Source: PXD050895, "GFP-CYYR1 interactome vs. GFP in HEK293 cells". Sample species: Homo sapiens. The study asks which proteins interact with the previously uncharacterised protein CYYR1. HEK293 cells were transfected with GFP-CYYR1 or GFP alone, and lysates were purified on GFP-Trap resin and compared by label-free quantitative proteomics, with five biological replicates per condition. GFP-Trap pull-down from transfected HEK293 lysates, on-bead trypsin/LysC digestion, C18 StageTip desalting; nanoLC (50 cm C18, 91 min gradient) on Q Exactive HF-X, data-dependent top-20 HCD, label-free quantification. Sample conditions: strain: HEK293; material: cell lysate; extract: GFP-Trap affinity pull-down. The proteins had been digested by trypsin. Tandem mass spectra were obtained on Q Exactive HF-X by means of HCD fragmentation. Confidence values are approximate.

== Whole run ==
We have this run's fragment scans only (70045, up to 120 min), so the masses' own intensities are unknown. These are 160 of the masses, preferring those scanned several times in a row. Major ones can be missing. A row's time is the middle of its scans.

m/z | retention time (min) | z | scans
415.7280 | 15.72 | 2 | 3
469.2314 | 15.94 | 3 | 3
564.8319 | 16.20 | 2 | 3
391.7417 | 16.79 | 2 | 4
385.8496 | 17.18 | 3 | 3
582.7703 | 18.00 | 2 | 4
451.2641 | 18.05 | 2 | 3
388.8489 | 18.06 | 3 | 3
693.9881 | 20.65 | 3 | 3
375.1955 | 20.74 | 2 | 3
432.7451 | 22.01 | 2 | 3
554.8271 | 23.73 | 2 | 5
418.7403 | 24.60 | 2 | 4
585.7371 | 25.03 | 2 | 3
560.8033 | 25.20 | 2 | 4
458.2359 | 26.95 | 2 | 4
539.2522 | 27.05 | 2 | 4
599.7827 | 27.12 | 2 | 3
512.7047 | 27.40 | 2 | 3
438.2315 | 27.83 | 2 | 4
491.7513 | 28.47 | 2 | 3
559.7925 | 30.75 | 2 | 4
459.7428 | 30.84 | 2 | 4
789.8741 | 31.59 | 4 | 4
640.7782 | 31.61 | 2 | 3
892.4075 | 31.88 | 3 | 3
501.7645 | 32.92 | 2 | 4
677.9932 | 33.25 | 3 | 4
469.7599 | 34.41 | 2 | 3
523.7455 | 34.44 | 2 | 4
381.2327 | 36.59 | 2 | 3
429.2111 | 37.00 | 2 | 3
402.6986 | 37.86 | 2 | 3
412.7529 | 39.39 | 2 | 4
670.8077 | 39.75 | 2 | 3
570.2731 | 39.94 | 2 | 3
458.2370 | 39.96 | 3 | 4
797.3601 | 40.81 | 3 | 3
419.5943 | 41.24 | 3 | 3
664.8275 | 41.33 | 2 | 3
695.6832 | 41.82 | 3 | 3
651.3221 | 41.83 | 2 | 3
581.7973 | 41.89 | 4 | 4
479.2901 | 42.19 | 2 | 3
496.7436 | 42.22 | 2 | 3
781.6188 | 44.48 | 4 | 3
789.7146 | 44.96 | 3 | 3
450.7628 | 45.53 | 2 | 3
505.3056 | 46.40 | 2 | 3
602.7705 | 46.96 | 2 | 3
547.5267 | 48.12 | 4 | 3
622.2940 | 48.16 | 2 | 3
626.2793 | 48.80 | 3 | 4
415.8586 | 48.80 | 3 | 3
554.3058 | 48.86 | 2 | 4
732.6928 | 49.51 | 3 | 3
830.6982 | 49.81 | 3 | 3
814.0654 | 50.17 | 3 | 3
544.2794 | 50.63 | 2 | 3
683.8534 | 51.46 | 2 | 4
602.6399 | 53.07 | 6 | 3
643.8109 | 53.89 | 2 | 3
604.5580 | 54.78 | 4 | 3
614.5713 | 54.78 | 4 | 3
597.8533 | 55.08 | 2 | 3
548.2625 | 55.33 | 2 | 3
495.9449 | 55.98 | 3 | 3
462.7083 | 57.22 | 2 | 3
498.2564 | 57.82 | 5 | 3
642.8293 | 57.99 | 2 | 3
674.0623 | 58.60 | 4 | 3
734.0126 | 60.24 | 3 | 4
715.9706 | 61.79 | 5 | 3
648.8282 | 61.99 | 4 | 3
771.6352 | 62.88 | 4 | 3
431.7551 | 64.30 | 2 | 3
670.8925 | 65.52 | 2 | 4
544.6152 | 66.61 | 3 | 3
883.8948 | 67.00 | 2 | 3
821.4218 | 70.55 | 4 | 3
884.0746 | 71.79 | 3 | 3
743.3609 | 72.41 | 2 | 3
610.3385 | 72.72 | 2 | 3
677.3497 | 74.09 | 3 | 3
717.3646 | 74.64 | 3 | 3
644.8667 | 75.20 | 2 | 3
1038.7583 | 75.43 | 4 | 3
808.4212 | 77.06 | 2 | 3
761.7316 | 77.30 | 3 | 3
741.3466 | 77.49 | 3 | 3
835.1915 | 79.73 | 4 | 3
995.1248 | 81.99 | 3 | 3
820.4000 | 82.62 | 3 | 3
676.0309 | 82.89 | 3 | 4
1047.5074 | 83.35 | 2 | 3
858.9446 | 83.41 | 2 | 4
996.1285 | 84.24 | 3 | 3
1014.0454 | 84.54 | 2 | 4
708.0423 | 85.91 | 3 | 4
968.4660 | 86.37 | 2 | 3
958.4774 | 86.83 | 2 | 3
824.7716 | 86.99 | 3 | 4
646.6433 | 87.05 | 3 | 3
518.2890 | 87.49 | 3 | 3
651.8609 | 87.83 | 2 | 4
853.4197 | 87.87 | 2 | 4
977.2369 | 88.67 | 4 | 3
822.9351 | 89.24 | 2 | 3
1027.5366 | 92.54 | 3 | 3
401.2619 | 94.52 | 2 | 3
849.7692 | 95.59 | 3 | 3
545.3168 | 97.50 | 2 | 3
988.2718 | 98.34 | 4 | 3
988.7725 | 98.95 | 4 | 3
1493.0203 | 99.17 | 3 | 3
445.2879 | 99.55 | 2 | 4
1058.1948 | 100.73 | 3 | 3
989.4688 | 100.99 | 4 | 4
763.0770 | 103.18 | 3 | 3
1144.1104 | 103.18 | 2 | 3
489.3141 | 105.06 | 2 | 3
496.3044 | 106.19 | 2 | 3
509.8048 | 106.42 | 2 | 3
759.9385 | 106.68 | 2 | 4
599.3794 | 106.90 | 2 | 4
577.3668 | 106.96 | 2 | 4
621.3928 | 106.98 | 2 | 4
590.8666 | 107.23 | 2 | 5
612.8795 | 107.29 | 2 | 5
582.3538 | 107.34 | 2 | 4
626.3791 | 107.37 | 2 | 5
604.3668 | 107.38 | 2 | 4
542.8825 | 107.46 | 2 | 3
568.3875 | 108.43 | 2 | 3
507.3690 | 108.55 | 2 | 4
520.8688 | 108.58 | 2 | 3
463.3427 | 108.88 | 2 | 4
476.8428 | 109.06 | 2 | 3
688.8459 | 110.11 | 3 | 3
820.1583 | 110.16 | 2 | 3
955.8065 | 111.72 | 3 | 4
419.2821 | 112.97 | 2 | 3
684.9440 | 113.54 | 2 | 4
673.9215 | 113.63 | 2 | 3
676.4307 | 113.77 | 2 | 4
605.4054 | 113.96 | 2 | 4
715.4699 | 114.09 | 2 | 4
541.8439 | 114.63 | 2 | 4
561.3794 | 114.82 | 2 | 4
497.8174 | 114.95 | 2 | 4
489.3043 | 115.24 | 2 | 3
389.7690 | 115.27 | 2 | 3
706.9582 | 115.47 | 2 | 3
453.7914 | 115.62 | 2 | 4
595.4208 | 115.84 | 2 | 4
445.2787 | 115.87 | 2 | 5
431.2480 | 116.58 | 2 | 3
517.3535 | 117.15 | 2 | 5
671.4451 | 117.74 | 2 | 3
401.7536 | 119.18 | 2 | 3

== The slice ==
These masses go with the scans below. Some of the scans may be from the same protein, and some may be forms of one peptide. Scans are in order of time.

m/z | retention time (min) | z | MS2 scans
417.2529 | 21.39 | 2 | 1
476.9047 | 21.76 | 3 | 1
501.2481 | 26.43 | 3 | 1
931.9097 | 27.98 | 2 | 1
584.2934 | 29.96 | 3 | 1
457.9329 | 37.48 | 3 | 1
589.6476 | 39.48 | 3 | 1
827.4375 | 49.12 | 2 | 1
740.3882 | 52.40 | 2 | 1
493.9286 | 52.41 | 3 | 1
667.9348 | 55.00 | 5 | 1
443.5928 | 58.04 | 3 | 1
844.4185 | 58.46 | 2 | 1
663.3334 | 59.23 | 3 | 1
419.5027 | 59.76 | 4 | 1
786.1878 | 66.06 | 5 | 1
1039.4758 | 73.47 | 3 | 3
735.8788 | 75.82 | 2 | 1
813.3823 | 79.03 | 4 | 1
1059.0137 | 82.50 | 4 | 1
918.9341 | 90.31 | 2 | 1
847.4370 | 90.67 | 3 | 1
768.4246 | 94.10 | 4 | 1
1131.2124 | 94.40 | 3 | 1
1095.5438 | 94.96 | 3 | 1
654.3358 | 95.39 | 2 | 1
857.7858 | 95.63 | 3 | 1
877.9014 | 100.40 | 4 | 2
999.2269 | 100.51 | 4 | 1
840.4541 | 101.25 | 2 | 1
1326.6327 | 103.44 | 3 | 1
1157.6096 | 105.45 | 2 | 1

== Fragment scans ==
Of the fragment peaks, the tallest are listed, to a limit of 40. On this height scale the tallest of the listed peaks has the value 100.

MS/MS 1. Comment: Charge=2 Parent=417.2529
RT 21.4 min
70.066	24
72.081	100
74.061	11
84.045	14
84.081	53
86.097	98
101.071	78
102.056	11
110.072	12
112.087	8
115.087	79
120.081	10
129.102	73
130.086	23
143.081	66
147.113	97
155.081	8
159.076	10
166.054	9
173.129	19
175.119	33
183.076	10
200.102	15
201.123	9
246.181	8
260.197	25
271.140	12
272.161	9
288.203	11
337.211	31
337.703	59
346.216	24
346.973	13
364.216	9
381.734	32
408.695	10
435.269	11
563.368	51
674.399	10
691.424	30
Annotation: 86.10 = imm. L/I, 147.11 = y1, 115.09 = a2, 101.07 = imm. Q, 129.10 = y1-H2O, 143.08 = b2, 337.70 = y5-NH3(2+), 84.08 = imm. K-NH3, 563.37 = y4, 381.73 = y6(2+), 691.42 = y5, 346.22 = y5(2+), 130.09 = y1-NH3, 200.10 = int. AQ, 84.05 = imm. Q-NH3, 271.14 = b3, 674.40 = y5-NH3, 120.08 = imm. F, 112.09 = imm. R-NH3
Matches:
1. AAQFLRK (0.95)

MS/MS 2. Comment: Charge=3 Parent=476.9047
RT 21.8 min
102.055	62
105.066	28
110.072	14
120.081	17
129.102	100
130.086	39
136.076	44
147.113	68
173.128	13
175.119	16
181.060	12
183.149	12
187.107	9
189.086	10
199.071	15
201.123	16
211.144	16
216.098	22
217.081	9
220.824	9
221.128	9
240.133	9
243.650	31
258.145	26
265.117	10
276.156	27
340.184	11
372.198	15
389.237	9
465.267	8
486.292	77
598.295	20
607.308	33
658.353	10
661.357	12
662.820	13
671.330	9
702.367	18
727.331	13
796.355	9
Annotation: 129.10 = y1-H2O, 486.29 = y4, 147.11 = y1, 102.06 = imm. E, 130.09 = y1-NH3, 607.31 = y10(2+), 243.65 = y4(2+), 276.16 = y2, 258.15 = y2-H2O, 216.10 = b2, 598.30 = b5, 702.37 = y6, 211.14 = int. PL, 199.07 = b2-NH3, 372.20 = b3, 727.33 = b6, 662.82 = y11-NH3(2+), 183.15 = int. PL-CO, 340.18 = int. EPL, 189.09 = int. ES-CO, 671.33 = y11(2+), 217.08 = int. ES, 389.24 = y3, 796.36 = b7-H2O
Matches:
1. SQRPEESEPLEK (0.99)

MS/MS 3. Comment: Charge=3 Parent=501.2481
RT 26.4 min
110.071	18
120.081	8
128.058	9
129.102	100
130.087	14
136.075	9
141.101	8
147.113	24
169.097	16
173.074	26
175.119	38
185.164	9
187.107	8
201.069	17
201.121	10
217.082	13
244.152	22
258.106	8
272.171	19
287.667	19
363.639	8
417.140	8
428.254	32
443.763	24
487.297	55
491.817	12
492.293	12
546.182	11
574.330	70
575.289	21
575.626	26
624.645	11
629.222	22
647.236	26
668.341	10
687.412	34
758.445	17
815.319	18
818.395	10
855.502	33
Annotation: 574.33 = y5, 487.30 = y4, 175.12 = y1, 687.41 = y6, 855.50 = y8, 428.25 = y8(2+), 647.24 = b6, 173.07 = a2, 244.15 = y4(2+), 629.22 = b6-H2O, 287.67 = y5(2+), 815.32 = b8, 758.45 = y7, 201.07 = b2, 169.10 = int. PA, 217.08 = int. SE, 546.18 = b5, 201.12 = int. IS, 141.10 = int. PA-CO, 417.14 = b4
Matches:
1. PCSEETPAISPSKR (0.99)

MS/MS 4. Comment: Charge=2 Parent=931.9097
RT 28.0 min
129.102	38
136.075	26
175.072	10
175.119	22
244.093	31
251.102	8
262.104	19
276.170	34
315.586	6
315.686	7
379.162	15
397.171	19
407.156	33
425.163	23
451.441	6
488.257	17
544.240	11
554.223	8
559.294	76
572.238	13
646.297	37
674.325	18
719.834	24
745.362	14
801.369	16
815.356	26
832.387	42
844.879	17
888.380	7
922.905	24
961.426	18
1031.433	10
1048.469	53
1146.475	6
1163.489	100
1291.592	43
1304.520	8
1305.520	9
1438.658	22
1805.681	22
Annotation: 1163.49 = y12, 559.29 = y6, 1048.47 = y11, 1291.59 = y13, 832.39 = y9, 646.30 = y13(2+), 276.17 = int. FK, 407.16 = b4-H2O, 244.09 = b3-H2O, 815.36 = b7, 136.08 = imm. Y, 922.91 = parent-H2O(2+), 719.83 = y14(2+), 425.16 = b4, 1438.66 = y14, 175.12 = y1, 262.10 = b3, 397.17 = a4, 674.33 = y7, 961.43 = y10, 488.26 = y5, 844.88 = y16(2+), 801.37 = y15(2+), 745.36 = y8, 572.24 = b5, 544.24 = a5, 1031.43 = b9, 175.07 = b2, 1305.52 = b12 13C, 554.22 = b5-H2O, 251.10 = int. SY, 1304.52 = b12, 888.38 = y17(2+), 1146.48 = y12-NH3
Matches:
1. SSSYFKDSESADAGGAQR (0.99)

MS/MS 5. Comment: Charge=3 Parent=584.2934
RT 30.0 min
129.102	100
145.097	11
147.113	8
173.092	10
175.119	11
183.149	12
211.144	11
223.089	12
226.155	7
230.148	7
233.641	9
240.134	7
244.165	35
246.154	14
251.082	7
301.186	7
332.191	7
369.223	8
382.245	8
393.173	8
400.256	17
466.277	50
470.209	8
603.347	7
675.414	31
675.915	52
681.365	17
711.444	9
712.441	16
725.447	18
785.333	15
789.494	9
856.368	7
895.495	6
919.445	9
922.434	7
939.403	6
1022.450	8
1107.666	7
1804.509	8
Annotation: 466.28 = y4, 681.37 = y6, 785.33 = b9, 175.12 = y1, 233.64 = y4(2+), 393.17 = b9(2+), 369.22 = y3, 470.21 = b11-H2O(2+), 856.37 = b10, 895.50 = y8, 939.40 = b11-H2O
Matches:
1. ARGGCPGGEATLSQPPPR (0.90)
Probably mixed in: FCDNSSAIQGK (2+, m/z 585.27): 147.11 = y1, 251.08 = b2, 332.19 = y3, 603.35 = y6, 919.45 = y9, 1022.45 = y10

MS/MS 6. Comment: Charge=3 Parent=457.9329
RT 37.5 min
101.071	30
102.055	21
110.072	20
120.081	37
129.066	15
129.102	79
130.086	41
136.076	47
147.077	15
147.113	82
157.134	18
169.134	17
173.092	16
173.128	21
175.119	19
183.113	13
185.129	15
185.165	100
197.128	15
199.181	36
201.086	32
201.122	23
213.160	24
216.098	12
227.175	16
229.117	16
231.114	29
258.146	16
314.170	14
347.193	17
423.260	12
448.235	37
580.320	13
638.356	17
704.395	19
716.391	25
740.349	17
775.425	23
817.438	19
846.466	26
Annotation: 185.17 = a2, 147.11 = y1, 129.10 = y1-H2O, 130.09 = y1-NH3, 101.07 = imm. Q, 846.47 = y8, 213.16 = b2, 775.43 = y7, 102.06 = imm. E, 704.40 = y6, 258.15 = y2-NH3, 314.17 = int. EAL, 580.32 = y11(2+)
Matches:
1. LVEALAAATEKQK (0.90)

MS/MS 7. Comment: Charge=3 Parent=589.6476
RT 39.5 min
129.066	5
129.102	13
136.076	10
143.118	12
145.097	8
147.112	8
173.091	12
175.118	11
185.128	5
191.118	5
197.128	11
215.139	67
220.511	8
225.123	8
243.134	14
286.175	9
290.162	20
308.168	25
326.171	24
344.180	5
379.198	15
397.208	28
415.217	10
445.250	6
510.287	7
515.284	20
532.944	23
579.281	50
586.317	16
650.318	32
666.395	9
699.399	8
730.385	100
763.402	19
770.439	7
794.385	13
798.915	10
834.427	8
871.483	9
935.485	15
Annotation: 730.39 = y13(2+), 308.17 = b3, 532.94 = y14(3+), 290.16 = b3-H2O, 794.39 = y7, 143.12 = a2, 175.12 = y1, 136.08 = imm. Y, 798.92 = y14(2+), 666.40 = int. PIRIAD, 445.25 = y4
Matches:
1. GIHPIRIADGYEQAAR (0.90)
Probably mixed in: EITALAPSTM[Oxidation]K (2+, m/z 589.31): 147.11 = y1, 243.13 = b2, 344.18 = b3, 415.22 = b4, 579.28 = y5, 650.32 = y6, 763.40 = y7, 935.49 = y9

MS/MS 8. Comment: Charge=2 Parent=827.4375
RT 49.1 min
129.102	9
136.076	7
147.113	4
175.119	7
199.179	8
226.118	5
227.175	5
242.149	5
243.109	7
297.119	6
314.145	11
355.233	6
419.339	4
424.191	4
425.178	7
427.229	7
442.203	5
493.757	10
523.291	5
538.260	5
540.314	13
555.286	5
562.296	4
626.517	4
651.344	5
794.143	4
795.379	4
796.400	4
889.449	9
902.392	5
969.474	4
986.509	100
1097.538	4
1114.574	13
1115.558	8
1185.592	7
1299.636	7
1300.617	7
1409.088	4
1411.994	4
Annotation: 986.51 = y9, 540.31 = b5, 1114.57 = y10, 314.15 = int. QNA, 493.76 = y9(2+), 889.45 = y8, 199.18 = a2, 1185.59 = y11, 427.23 = int. LQNA, 175.12 = y1, 1299.64 = y12, 243.11 = int. QN, 355.23 = b3, 442.20 = int. QNAQ, 651.34 = b6-NH3, 523.29 = b5-NH3, 227.18 = b2, 226.12 = int. QP, 242.15 = int. LQ, 1097.54 = y10-NH3, 969.47 = y9-NH3, 562.30 = y5
Matches:
1. LLQNAQPPMVTNTAR (0.99)

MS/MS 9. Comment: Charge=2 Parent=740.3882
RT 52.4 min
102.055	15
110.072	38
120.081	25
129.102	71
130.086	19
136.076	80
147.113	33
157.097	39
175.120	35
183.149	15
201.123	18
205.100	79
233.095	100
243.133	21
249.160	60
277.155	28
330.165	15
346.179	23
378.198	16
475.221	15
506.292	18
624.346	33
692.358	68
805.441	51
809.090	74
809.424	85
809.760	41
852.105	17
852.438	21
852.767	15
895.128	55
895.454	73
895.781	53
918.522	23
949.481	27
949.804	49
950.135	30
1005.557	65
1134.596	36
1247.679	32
Annotation: 233.10 = b2, 205.10 = a2, 129.10 = y1-H2O, 692.36 = y7, 1005.56 = y10, 805.44 = y8, 1134.60 = y11, 624.35 = y12(2+), 147.11 = y1, 1247.68 = y12, 918.52 = y9, 346.18 = b3, 130.09 = y1-NH3, 506.29 = y5, 378.20 = y4, 475.22 = b4, 102.06 = imm. E, 330.17 = int. LES
Matches:
1. TMLESLIADKSGSK (0.99)

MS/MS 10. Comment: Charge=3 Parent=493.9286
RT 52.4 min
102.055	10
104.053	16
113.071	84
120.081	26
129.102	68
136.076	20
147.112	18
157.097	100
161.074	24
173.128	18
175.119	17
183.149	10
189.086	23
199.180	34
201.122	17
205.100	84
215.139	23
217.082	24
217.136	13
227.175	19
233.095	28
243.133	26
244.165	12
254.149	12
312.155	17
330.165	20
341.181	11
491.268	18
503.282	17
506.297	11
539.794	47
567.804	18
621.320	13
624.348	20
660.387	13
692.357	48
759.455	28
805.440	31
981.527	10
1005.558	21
The same neutral mass as scan 9, in a different charge state and at about the same time. The peaks in common include that scan's b2, y1, y5, y7, y8, y10 and y12(2+).
Annotation: 205.10 = a2, 129.10 = y1-H2O, 692.36 = y7, 805.44 = y8, 233.10 = b2, 1005.56 = y10, 624.35 = y12(2+), 330.17 = int. LES, 147.11 = y1, 567.80 = y11(2+), 503.28 = y10(2+), 312.16 = int. LES-H2O, 104.05 = imm. M, 621.32 = y6, 506.30 = y5, 102.06 = imm. E
Matches:
1. TMLESLIADKSGSK (0.99)

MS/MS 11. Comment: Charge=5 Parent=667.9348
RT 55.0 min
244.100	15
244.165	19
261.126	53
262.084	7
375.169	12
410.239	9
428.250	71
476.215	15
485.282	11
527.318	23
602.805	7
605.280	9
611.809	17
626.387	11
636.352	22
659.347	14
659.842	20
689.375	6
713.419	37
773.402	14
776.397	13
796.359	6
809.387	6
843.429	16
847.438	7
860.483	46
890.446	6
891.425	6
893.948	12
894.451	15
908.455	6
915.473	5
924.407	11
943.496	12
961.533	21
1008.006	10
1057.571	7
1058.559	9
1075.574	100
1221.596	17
Annotation: 843.43 = y15(2+), 894.45 = y16(2+) 13C, 659.35 = y12(2+), 773.40 = y6, 893.95 = y16(2+), 943.50 = y17(2+), 924.41 = b8, 1008.01 = y18(2+), 847.44 = y23(3+), 796.36 = b7, 915.47 = y8
Matches:
1. TVQHQDSQVNALEVTPDRSMIAAAGYQHIR (0.90)
Probably mixed in: IM[Oxidation]NTFSVVPSPK (2+, m/z 668.35): 244.17 = y2, 261.13 = b2, 375.17 = b3, 428.25 = y4, 476.22 = b4, 527.32 = y5, 626.39 = y6, 713.42 = y7, 809.39 = b7, 860.48 = y8, 908.46 = b8, 961.53 = y9, 1075.57 = y10

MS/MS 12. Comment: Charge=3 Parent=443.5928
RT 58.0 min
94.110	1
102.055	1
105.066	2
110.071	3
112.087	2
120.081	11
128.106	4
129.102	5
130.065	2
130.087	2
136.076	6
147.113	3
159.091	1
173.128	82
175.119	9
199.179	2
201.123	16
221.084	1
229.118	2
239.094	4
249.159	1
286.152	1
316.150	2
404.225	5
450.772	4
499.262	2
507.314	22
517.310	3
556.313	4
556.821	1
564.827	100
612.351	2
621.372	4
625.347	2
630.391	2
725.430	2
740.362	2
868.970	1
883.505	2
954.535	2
Annotation: 564.83 = y9(2+), 173.13 = a2, 507.31 = y8(2+), 201.12 = b2, 175.12 = y1, 404.23 = y3, 450.77 = y7(2+), 621.37 = y10(2+), 556.31 = y9-NH3(2+), 517.31 = y4, 630.39 = y5, 229.12 = int. ID, 316.15 = b3, 883.51 = y7-NH3, 112.09 = imm. R-NH3, 499.26 = int. DLNR, 286.15 = y2-NH3
Matches:
1. SIDLNRLITQR (0.99)

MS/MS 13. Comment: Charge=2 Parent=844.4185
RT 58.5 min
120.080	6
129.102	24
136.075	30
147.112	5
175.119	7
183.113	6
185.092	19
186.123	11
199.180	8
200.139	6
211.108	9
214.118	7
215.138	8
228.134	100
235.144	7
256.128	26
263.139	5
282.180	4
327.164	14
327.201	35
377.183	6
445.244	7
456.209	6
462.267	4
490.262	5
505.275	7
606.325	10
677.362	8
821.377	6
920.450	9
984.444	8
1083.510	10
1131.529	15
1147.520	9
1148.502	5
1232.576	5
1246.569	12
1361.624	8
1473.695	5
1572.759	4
Annotation: 228.13 = b2, 327.20 = b3, 136.08 = imm. Y, 186.12 = int. GK, 211.11 = b2-NH3, 1361.62 = y12, 215.14 = y2, 214.12 = int. NV, 235.14 = int. VY-CO, 200.14 = a2, 377.18 = int. NVY, 490.26 = b4, 263.14 = int. VY, 1473.70 = b13, 1572.76 = b14, 462.27 = a4
Matches:
1. INVYYNEATGGKYVP (0.80)
2. other (0.20)

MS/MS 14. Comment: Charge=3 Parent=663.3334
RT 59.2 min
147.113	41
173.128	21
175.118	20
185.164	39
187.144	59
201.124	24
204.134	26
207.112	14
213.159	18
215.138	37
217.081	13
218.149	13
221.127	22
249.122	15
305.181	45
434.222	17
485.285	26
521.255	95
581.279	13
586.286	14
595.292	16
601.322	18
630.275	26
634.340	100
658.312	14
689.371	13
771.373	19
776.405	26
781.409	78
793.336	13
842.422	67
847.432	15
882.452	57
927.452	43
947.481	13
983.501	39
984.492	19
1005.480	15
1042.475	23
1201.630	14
Annotation: 634.34 = y6, 521.26 = y5, 781.41 = y7, 842.42 = b8, 882.45 = y8, 305.18 = y3, 147.11 = y1, 185.16 = a2, 983.50 = y9, 204.13 = y2, 201.12 = int. IS, 221.13 = int. TF-CO, 173.13 = int. IS-CO, 213.16 = b2, 434.22 = y4, 595.29 = b11-H2O(2+), 1005.48 = b9, 249.12 = int. TF, 217.08 = int. SE
Matches:
1. VLKAEDDAYTTFISETGK (0.99)

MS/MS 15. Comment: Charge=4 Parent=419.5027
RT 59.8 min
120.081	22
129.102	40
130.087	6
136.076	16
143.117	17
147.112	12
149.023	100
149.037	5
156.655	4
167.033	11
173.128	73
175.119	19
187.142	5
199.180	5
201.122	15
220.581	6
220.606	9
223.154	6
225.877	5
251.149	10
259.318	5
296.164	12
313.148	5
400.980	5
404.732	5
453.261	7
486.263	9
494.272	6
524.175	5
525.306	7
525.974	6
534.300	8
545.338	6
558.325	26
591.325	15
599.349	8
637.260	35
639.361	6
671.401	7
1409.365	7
Annotation: 129.10 = a2, 558.33 = y5, 147.11 = y1, 599.35 = b12-NH3(2+), 671.40 = y6, 525.31 = y10(2+), 525.97 = y15(3+), 639.36 = y12(2+), 494.27 = b10-NH3(2+), 130.09 = y1-NH3, 404.73 = y7(2+), 313.15 = int. PTN
Matches:
1. VGIKDIAGIHLPTNVK (0.90)

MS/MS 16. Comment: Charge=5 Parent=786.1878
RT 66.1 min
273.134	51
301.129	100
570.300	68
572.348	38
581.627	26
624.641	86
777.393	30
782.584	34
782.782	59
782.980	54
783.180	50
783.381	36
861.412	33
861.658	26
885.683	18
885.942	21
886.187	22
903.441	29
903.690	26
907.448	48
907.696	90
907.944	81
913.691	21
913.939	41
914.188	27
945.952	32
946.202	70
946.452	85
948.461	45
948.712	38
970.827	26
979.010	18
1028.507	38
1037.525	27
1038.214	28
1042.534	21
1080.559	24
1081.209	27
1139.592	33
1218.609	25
Annotation: 301.13 = b2, 624.64 = y16(3+), 782.78 = parent-NH3(5+), 782.98 = parent-NH3(5+) 13C, 273.13 = a2, 783.18 = parent-NH3(5+) 13C2, 1028.51 = b17(2+), 783.38 = parent-NH3(5+) 13C3, 782.58 = parent-H2O(5+), 1037.53 = y27(3+), 581.63 = y15(3+), 970.83 = y25(3+), 1080.56 = y28(3+)
Matches:
1. HYSNWETVLILEELRGDEGTRSQRPEESEPLEK (0.60)
2. other (0.40)

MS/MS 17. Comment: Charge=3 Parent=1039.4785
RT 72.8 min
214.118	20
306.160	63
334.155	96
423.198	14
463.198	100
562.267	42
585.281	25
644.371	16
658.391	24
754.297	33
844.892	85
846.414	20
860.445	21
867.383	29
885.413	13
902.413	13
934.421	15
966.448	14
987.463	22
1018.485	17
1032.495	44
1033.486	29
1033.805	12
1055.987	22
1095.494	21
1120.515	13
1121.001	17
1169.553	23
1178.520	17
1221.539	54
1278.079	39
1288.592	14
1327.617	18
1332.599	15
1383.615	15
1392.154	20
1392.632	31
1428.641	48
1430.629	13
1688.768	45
Annotation: 463.20 = b3, 334.16 = b2, 844.89 = y15(2+), 306.16 = a2, 1221.54 = y22(2+), 1428.64 = b12, 1688.77 = y15, 1032.50 = y9, 562.27 = b4, 1278.08 = y23(2+), 1033.49 = parent-H2O(3+), 585.28 = y10(2+), 658.39 = y5, 1169.55 = y10, 1055.99 = y19(2+), 987.46 = y18(2+), 860.45 = y7, 1392.15 = y25(2+), 1327.62 = y24(2+), 1383.62 = y25-NH3(2+), 423.20 = int. HGID, 902.41 = y16(2+), 885.41 = y24(3+), 1120.52 = y20(2+), 1033.81 = parent-NH3(3+)
Matches:
1. FWEVISDEHGIDPTGTYHGDSDLQLER (0.99)

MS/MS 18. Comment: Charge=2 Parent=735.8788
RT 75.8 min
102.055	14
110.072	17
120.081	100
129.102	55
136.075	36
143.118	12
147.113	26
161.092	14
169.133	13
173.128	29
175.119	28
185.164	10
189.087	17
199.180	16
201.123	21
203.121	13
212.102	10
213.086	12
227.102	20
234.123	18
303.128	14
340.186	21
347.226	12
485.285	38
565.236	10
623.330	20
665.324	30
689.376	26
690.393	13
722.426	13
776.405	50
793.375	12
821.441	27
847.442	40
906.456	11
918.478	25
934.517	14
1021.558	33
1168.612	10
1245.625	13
Annotation: 120.08 = imm. F, 129.10 = y1-H2O, 1021.56 = y9, 821.44 = y7, 147.11 = y1, 189.09 = b2, 934.52 = y8, 102.06 = imm. E, 303.13 = b3, 161.09 = a2, 690.39 = y6, 347.23 = y3, 1168.61 = y10
Matches:
1. TSNFSLMTELSIK (0.99)

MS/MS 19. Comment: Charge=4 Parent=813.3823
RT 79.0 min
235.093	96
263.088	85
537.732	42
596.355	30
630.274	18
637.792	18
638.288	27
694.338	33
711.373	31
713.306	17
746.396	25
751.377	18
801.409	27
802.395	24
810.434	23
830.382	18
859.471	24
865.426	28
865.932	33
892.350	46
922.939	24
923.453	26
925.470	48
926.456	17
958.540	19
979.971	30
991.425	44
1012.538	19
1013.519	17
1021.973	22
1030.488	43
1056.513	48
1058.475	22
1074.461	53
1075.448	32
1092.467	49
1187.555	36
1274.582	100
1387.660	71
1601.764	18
Annotation: 1274.58 = y11, 235.09 = a2, 263.09 = b2, 1387.66 = y12, 1074.46 = b10-H2O, 1092.47 = b10, 925.47 = y8, 1056.51 = y9, 892.35 = b8, 991.43 = b9, 1030.49 = y19(2+), 537.73 = b10-H2O(2+), 1187.56 = y10, 694.34 = y12(2+), 865.93 = y16(2+) 13C, 1075.45 = b10-NH3, 711.37 = y6, 979.97 = y18(2+), 596.36 = y5, 865.43 = y16(2+), 801.41 = y14(2+), 638.29 = b12-NH3(2+), 922.94 = y17(2+), 810.43 = y7, 1021.97 = y19-NH3(2+), 637.79 = y11(2+)
Matches:
1. MMVDKDGDVTVTNDGATILSMMDVDHQIAK (0.99)

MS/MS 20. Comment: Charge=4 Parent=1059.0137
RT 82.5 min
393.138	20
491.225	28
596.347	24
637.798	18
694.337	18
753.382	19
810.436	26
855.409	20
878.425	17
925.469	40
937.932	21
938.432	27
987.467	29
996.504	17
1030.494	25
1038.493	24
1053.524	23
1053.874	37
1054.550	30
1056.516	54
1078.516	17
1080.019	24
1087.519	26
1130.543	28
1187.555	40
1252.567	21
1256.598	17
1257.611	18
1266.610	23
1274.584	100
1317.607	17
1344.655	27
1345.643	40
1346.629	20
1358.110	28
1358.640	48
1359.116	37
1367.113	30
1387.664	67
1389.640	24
Compared with scan 19, this peptide measures about 982.53 Da heavier. Shared peaks include that scan's y8, y9, y10, y11, y11(2+), y12, y12(2+) and y19(2+).
Annotation: 1274.58 = y11, 1387.66 = y12, 1056.52 = y9, 1358.64 = b27-NH3(2+), 1187.56 = y10, 925.47 = y8, 1367.11 = b27(2+), 987.47 = b19(2+), 1130.54 = y21(2+), 1358.11 = b27-H2O(2+), 938.43 = b18(2+) 13C, 1344.66 = b13, 810.44 = y7, 1087.52 = b21(2+), 1030.49 = y19(2+), 1038.49 = y9-H2O, 1080.02 = y20(2+), 596.35 = y5, 937.93 = b18(2+), 1252.57 = b24(2+), 855.41 = b9, 694.34 = y12(2+), 637.80 = y11(2+), 1257.61 = y24-NH3(2+), 1078.52 = b21-H2O(2+)
Matches:
1. TSLGPNGLDKMMVDKDGDVTVTNDGATILSMMDVDHQIAK (0.90)

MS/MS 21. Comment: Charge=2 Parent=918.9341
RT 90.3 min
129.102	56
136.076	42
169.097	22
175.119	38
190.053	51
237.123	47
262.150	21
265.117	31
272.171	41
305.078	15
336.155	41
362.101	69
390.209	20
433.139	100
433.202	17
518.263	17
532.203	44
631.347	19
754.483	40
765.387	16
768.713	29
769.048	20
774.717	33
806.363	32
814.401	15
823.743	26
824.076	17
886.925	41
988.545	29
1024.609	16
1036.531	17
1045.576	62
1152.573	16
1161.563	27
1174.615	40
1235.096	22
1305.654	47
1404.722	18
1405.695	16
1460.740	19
Annotation: 433.14 = b4, 362.10 = b3, 1045.58 = y9, 190.05 = b1, 1305.65 = y11, 532.20 = b5, 886.93 = parent-CH4SO(2+), 1174.62 = y10, 175.12 = y1, 988.55 = y8, 390.21 = y3, 631.35 = y5, 1404.72 = y12, 518.26 = y4, 305.08 = b2
Matches:
1. [Acetyl]-M[Oxidation]DGAVMEGPLFLQSQR (0.99)

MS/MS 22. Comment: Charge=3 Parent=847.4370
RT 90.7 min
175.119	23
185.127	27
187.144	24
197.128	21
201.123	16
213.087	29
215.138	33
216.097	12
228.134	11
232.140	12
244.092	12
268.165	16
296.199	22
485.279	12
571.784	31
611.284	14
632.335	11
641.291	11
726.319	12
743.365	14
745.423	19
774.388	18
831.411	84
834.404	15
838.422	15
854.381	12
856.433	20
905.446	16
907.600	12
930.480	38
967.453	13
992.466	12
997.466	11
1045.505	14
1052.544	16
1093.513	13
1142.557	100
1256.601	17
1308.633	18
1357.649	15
Annotation: 1142.56 = y11, 831.41 = y8, 930.48 = y9, 215.14 = b2, 571.78 = y11(2+), 213.09 = int. PD, 187.14 = a2, 175.12 = y1, 296.20 = b3-H2O, 197.13 = b2-H2O, 856.43 = b8, 774.39 = y7, 1256.60 = y12, 201.12 = int. TV, 1357.65 = y13, 838.42 = b8-H2O, 1045.51 = y10, 216.10 = int. TN, 244.09 = int. NE, 232.14 = y2
Matches:
1. LTVNEGEIITITNPDVGGGWLEGR (0.99)

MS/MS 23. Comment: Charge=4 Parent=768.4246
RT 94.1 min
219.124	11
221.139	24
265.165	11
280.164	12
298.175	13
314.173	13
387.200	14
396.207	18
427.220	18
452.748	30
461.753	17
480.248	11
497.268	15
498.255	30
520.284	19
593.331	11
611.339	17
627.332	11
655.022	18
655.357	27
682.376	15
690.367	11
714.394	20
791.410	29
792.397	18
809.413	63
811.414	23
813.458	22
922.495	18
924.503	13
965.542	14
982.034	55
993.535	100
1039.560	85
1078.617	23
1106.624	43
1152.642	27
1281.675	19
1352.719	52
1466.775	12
Annotation: 993.54 = b9, 1039.56 = y8, 809.41 = b7, 982.03 = y17(2+), 1352.72 = y11, 1106.62 = b10, 498.26 = int. PSIEA, 452.75 = b8-H2O(2+), 791.41 = b7-H2O, 655.36 = y17(3+) 13C, 1152.64 = y9, 811.41 = y6-H2O, 714.39 = y5, 520.28 = y8(2+), 1281.68 = y10, 396.21 = b7-H2O(2+), 427.22 = int. PSIE, 792.40 = b7-NH3, 922.50 = b8, 655.02 = y17(3+), 611.34 = int. PSIEAI, 461.75 = b8(2+), 497.27 = b9(2+), 965.54 = a9, 314.17 = int. IEA, 924.50 = y7-H2O, 298.18 = int. IPS, 280.16 = int. IPS-H2O, 690.37 = b6-H2O, 593.33 = b11-H2O(2+)
Matches:
1. RISTYSTIAIPSIEAIAELPLDYKFTR at M+2 (0.90)

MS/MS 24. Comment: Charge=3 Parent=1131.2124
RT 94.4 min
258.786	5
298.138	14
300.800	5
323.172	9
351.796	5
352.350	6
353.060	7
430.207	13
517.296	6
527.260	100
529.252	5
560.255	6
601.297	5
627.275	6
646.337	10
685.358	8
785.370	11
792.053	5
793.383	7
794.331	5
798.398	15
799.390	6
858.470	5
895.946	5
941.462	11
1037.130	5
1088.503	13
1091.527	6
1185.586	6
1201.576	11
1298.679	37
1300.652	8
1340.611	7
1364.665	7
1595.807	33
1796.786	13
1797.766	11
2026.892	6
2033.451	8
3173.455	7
Annotation: 1298.68 = y11, 1595.81 = y14, 798.40 = y14(2+), 298.14 = int. PEA, 1796.79 = b16, 1088.50 = b10, 785.37 = b7, 1201.58 = b11, 941.46 = b9, 646.34 = y5, 685.36 = y12(2+), 517.30 = y4, 601.30 = b11(2+)
Matches:
1. AERDELAGVM[Oxidation]IFSTMEPEAPDLDLVEIEQK (0.90)

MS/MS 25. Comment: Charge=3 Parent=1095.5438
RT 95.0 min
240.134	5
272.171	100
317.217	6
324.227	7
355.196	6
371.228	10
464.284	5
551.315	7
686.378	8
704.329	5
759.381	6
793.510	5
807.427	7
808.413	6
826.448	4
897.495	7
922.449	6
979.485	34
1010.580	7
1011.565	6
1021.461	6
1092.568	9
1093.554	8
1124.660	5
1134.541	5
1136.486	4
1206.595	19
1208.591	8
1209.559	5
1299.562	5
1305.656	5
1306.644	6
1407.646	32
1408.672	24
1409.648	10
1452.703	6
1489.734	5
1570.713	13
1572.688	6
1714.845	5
Annotation: 272.17 = y2, 979.49 = b17-NH3(2+), 1407.65 = y13, 1570.71 = y14, 371.23 = b3, 324.23 = int. IPI, 808.41 = b14(2+), 1021.46 = y9, 759.38 = y7, 793.51 = b7, 240.13 = b2-H2O, 704.33 = y13(2+), 1209.56 = y11
Matches:
1. EKIPIIVGDYGPM[Oxidation]WVYPTSTFDCVVADPR (0.90)

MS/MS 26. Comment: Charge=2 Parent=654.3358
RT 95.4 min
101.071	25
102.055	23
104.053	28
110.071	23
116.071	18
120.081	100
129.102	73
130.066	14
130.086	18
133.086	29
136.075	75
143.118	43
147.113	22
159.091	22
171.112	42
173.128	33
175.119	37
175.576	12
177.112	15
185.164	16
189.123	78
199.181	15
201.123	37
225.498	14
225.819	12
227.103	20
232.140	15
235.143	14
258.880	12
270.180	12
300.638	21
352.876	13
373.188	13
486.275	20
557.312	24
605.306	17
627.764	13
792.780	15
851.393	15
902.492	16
Annotation: 120.08 = imm. F, 189.12 = y2, 143.12 = a2, 171.11 = b2, 557.31 = b6, 486.28 = b5, 373.19 = b4, 270.18 = b3
Matches:
1. AVVCLAFNDSVLG (0.99)

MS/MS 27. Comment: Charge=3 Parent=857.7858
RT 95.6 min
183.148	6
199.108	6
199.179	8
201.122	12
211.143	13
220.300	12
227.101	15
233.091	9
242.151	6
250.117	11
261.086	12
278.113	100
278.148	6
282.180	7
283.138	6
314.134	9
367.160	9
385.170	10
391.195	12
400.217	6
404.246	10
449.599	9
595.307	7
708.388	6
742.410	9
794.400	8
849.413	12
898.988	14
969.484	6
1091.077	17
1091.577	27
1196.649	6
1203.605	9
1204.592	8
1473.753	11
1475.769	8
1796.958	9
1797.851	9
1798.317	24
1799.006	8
Annotation: 278.11 = b2, 1091.58 = y19(2+) 13C, 1091.08 = y19(2+), 227.10 = int. PE, 898.99 = y15(2+), 211.14 = int. LP, 391.20 = b3, 261.09 = b2-NH3, 250.12 = a2, 1473.75 = y12, 404.25 = y3, 385.17 = int. PESA, 314.13 = int. PES, 1796.96 = y15, 1204.59 = b21-NH3(2+), 595.31 = int. PESAPL, 282.18 = int. APL, 183.15 = int. LP-CO, 199.11 = int. PE-CO, 1196.65 = y10
Matches:
1. YNLPESAPLIYNSFAQFLVKEK (0.90)

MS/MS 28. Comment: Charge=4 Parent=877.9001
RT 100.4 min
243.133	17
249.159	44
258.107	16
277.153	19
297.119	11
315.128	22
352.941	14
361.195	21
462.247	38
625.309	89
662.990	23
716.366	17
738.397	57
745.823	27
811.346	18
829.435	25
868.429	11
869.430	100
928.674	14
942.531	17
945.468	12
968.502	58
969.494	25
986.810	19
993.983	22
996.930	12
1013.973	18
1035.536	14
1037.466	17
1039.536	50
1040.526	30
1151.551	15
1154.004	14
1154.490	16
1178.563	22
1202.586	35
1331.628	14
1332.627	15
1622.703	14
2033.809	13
Annotation: 869.43 = y6, 625.31 = y4, 968.50 = y7, 738.40 = y5, 1039.54 = y8, 249.16 = a2, 462.25 = y3, 1202.59 = y9, 745.82 = b13(2+), 315.13 = int. EGQ, 361.20 = y2, 277.15 = b2, 811.35 = b14(2+), 243.13 = int. IE, 258.11 = int. EQ, 1332.63 = y10 13C, 1154.00 = b20(2+), 1331.63 = y10, 996.93 = b17(2+), 297.12 = int. EGQ-H2O
Matches:
1. YIEQATVHSSMNEMLEEGQEYAVMLYTWR (0.90)

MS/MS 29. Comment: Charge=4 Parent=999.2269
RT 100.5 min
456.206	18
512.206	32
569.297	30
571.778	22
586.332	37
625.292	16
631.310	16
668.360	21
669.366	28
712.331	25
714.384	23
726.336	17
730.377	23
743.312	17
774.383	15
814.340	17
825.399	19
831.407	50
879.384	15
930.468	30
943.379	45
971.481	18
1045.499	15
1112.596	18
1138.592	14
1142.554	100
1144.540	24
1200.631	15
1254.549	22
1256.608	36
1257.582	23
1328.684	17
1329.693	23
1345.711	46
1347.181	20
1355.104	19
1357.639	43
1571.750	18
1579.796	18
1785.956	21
Against scan 22, this peptide measures about 1453.59 Da heavier. Recurring here: that scan's y7, y8, y9, y10, y11, y11(2+), y12 and y13.
Annotation: 1142.55 = y11, 831.41 = y8, 943.38 = b8, 1357.64 = y13, 1256.61 = y12, 512.21 = int. PGNNE, 930.47 = y9, 571.78 = y11(2+), 1571.75 = y15, 743.31 = b6, 814.34 = b7, 625.29 = int. PGNNEL, 879.38 = b8-CH4SO, 774.38 = y7, 1045.50 = y10
Matches:
1. VM[Oxidation]YDFAAEPGNNELTVNEGEIITITNPDVGGGWLEGR (0.90)

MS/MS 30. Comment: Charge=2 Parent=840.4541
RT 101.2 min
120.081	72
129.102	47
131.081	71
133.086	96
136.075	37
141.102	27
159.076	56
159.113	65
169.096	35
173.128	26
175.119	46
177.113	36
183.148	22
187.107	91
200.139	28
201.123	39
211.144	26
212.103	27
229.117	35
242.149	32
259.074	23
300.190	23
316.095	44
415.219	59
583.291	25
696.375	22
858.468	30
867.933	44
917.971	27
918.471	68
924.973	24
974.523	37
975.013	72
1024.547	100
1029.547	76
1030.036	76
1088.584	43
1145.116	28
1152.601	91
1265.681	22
Annotation: 1024.55 = y10, 187.11 = b2, 1152.60 = y12, 120.08 = imm. F, 159.11 = a2, 415.22 = b4, 129.10 = y1-H2O, 201.12 = y2-NH3, 169.10 = b2-H2O, 242.15 = int. IGA, 200.14 = y2-H2O, 583.29 = y5, 300.19 = b3, 1265.68 = y13, 696.38 = y6
Matches:
1. SVLDIGAGTGILSMFAK (0.90)

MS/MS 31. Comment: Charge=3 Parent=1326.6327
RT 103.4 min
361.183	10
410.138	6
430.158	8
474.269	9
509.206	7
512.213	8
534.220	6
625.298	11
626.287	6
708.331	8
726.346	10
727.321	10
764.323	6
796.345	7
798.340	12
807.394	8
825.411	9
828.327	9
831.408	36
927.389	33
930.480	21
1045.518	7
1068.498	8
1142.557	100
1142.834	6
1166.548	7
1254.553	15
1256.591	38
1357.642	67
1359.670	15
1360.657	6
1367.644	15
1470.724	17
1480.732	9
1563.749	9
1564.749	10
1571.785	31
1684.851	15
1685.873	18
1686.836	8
Relative to scan 29, the neutral mass is about 16.00 Da lighter. Recurring here: scan 29's y8, y9, y10, y11, y12 and y13. Moved by the same mass: that scan's b6 to 727.32, b7 to 798.34, b8 to 927.39.
Annotation: 1142.56 = y11, 1357.64 = y13, 1256.59 = y12, 831.41 = y8, 927.39 = b8, 1571.79 = y15, 930.48 = y9, 1470.72 = y14, 1684.85 = y16, 798.34 = b7, 361.18 = y3, 727.32 = b6, 474.27 = y4, 430.16 = int. NEGE, 509.21 = b4, 1045.52 = y10, 410.14 = int. MYD
Matches:
1. VMYDFAAEPGNNELTVNEGEIITITNPDVGGGWLEGR (0.90)

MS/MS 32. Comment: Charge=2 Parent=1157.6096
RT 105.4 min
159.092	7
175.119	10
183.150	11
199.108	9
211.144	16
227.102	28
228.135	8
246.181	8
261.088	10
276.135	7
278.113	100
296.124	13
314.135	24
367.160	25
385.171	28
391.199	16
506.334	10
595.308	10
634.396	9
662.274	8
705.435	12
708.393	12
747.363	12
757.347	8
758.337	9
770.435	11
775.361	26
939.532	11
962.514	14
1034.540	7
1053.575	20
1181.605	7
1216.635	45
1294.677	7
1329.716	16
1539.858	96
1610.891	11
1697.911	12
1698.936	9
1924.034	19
Compared with scan 27, the neutral mass is about 257.13 Da lighter. Shared peaks include scan 27's b2 and b3. Moved by the same mass, divided by the ion's charge: that scan's y10 to 939.53 (y8 here), y12 to 1216.64 (y10 here), y15 to 1539.86 (y13 here), y15(2+) to 770.44 (y13(2+) here), y19(2+) to 962.51 (y17(2+) here).
Annotation: 278.11 = b2, 1539.86 = y13, 1216.64 = y10, 227.10 = int. PE, 385.17 = int. PESA, 775.36 = b7, 314.14 = int. PES, 1053.58 = y9, 1924.03 = y17, 391.20 = b3, 1329.72 = y11, 211.14 = int. LP, 962.51 = y17(2+), 296.12 = int. PES-H2O, 747.36 = a7, 1697.91 = y15, 705.44 = y6, 770.44 = y13(2+), 939.53 = y8, 183.15 = int. LP-CO, 1610.89 = y14, 595.31 = int. PESAPL, 261.09 = b2-NH3, 506.33 = y4, 199.11 = int. PE-CO, 758.34 = b7-NH3, 634.40 = y5, 757.35 = b7-H2O, 246.18 = y2, 228.14 = int. NL, 276.14 = int. QF
Matches:
1. YNLPESAPLIYNSFAQFLVK (0.99)

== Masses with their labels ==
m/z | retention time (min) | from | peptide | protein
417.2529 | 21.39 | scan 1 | AAQFLRK | CYFIP1 (or a close relative)
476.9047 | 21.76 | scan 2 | SQRPEESEPLEK | NT5DC1
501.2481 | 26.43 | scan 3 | PCSEETPAISPSKR | a variant or close relative of DUT
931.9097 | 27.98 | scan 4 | SSSYFKDSESADAGGAQR | SNX9
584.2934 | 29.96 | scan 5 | ARGGCPGGEATLSQPPPR | BTF3
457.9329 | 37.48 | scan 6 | LVEALAAATEKQK | NUDT16L1
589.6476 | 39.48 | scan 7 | GIHPIRIADGYEQAAR | CCT5
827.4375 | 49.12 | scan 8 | LLQNAQPPMVTNTAR | FIGNL1
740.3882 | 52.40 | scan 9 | TMLESLIADKSGSK | CYFIP1 (or a close relative)
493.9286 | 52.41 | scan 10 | TMLESLIADKSGSK | CYFIP1 (or a close relative)
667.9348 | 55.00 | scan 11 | TVQHQDSQVNALEVTPDRSMIAAAGYQHIR | MLST8
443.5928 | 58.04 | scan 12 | SIDLNRLITQR | CYFIP1 (or a close relative)
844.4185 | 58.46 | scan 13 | INVYYNEATGGKYVP (uncertain) | TUBB4B, if the peptide is right
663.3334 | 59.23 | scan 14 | VLKAEDDAYTTFISETGK | NACC1
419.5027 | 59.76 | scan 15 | VGIKDIAGIHLPTNVK | PRMT9
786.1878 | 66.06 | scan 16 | HYSNWETVLILEELRGDEGTRSQRPEESEPLEK (uncertain) | NT5DC1, if the peptide is right
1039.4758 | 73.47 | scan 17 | FWEVISDEHGIDPTGTYHGDSDLQLER | TUBB4B (or a close relative)
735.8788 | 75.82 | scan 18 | TSNFSLMTELSIK | MLST8
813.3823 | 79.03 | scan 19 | MMVDKDGDVTVTNDGATILSMMDVDHQIAK | CCT5
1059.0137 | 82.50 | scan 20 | TSLGPNGLDKMMVDKDGDVTVTNDGATILSMMDVDHQIAK | CCT5
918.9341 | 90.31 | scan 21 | [Acetyl]-M[Oxidation]DGAVMEGPLFLQSQR | DOK1
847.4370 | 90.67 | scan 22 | LTVNEGEIITITNPDVGGGWLEGR | SNX9
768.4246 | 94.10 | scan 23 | RISTYSTIAIPSIEAIAELPLDYKFTR at M+2 | NT5DC1
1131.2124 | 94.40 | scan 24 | AERDELAGVM[Oxidation]IFSTMEPEAPDLDLVEIEQK | SNX9
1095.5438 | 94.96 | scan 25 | EKIPIIVGDYGPM[Oxidation]WVYPTSTFDCVVADPR | SNX9
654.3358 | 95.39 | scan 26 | AVVCLAFNDSVLG | MLST8
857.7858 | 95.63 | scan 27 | YNLPESAPLIYNSFAQFLVKEK | NT5DC1
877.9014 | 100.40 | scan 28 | YIEQATVHSSMNEMLEEGQEYAVMLYTWR | CYFIP1
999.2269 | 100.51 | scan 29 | VM[Oxidation]YDFAAEPGNNELTVNEGEIITITNPDVGGGWLEGR | SNX9
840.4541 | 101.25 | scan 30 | SVLDIGAGTGILSMFAK | PRMT9
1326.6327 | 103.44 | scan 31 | VMYDFAAEPGNNELTVNEGEIITITNPDVGGGWLEGR | SNX9
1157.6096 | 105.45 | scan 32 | YNLPESAPLIYNSFAQFLVK | NT5DC1

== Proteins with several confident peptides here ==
- Scans 1, 9, 10, 12 and 28: 4 peptides of Cytoplasmic FMR1-interacting protein 1 (CYFIP1, Q7L576). These scans cover residues 59-87, 191-197, 564-577 and 761-771 of its 1253 residues. 3 of the peptides could also come from a close relative.
- Scans 2, 23, 27 and 32: 4 peptides of 5'-nucleotidase domain-containing protein 1 (NT5DC1, Q5TFE4). These scans cover residues 24-45, 345-356 and 401-427 of its 455 residues. Scan 16 may belong here too.
- Scans 4, 22, 24, 25, 29 and 31: 5 peptides of Sorting nexin-9 (SNX9, Q9Y5X1). These scans cover residues 7-43, 174-191, 230-258 and 369-398 of its 595 residues.
- Scans 7, 19 and 20: 3 peptides of T-complex protein 1 subunit epsilon (CCT5, P48643). These scans cover residues 50-89 and 127-142 of its 541 residues.
- Scans 11, 18 and 26: 3 peptides of Target of rapamycin complex subunit LST8 (MLST8, Q9BVC4). These scans cover residues 37-66, 249-261 and 314-326 of its 326 residues.
- Scans 15 and 30: 2 peptides of Protein arginine N-methyltransferase 9 (PRMT9, Q6P2P2). These scans cover residues 180-196 and 319-334 of its 845 residues.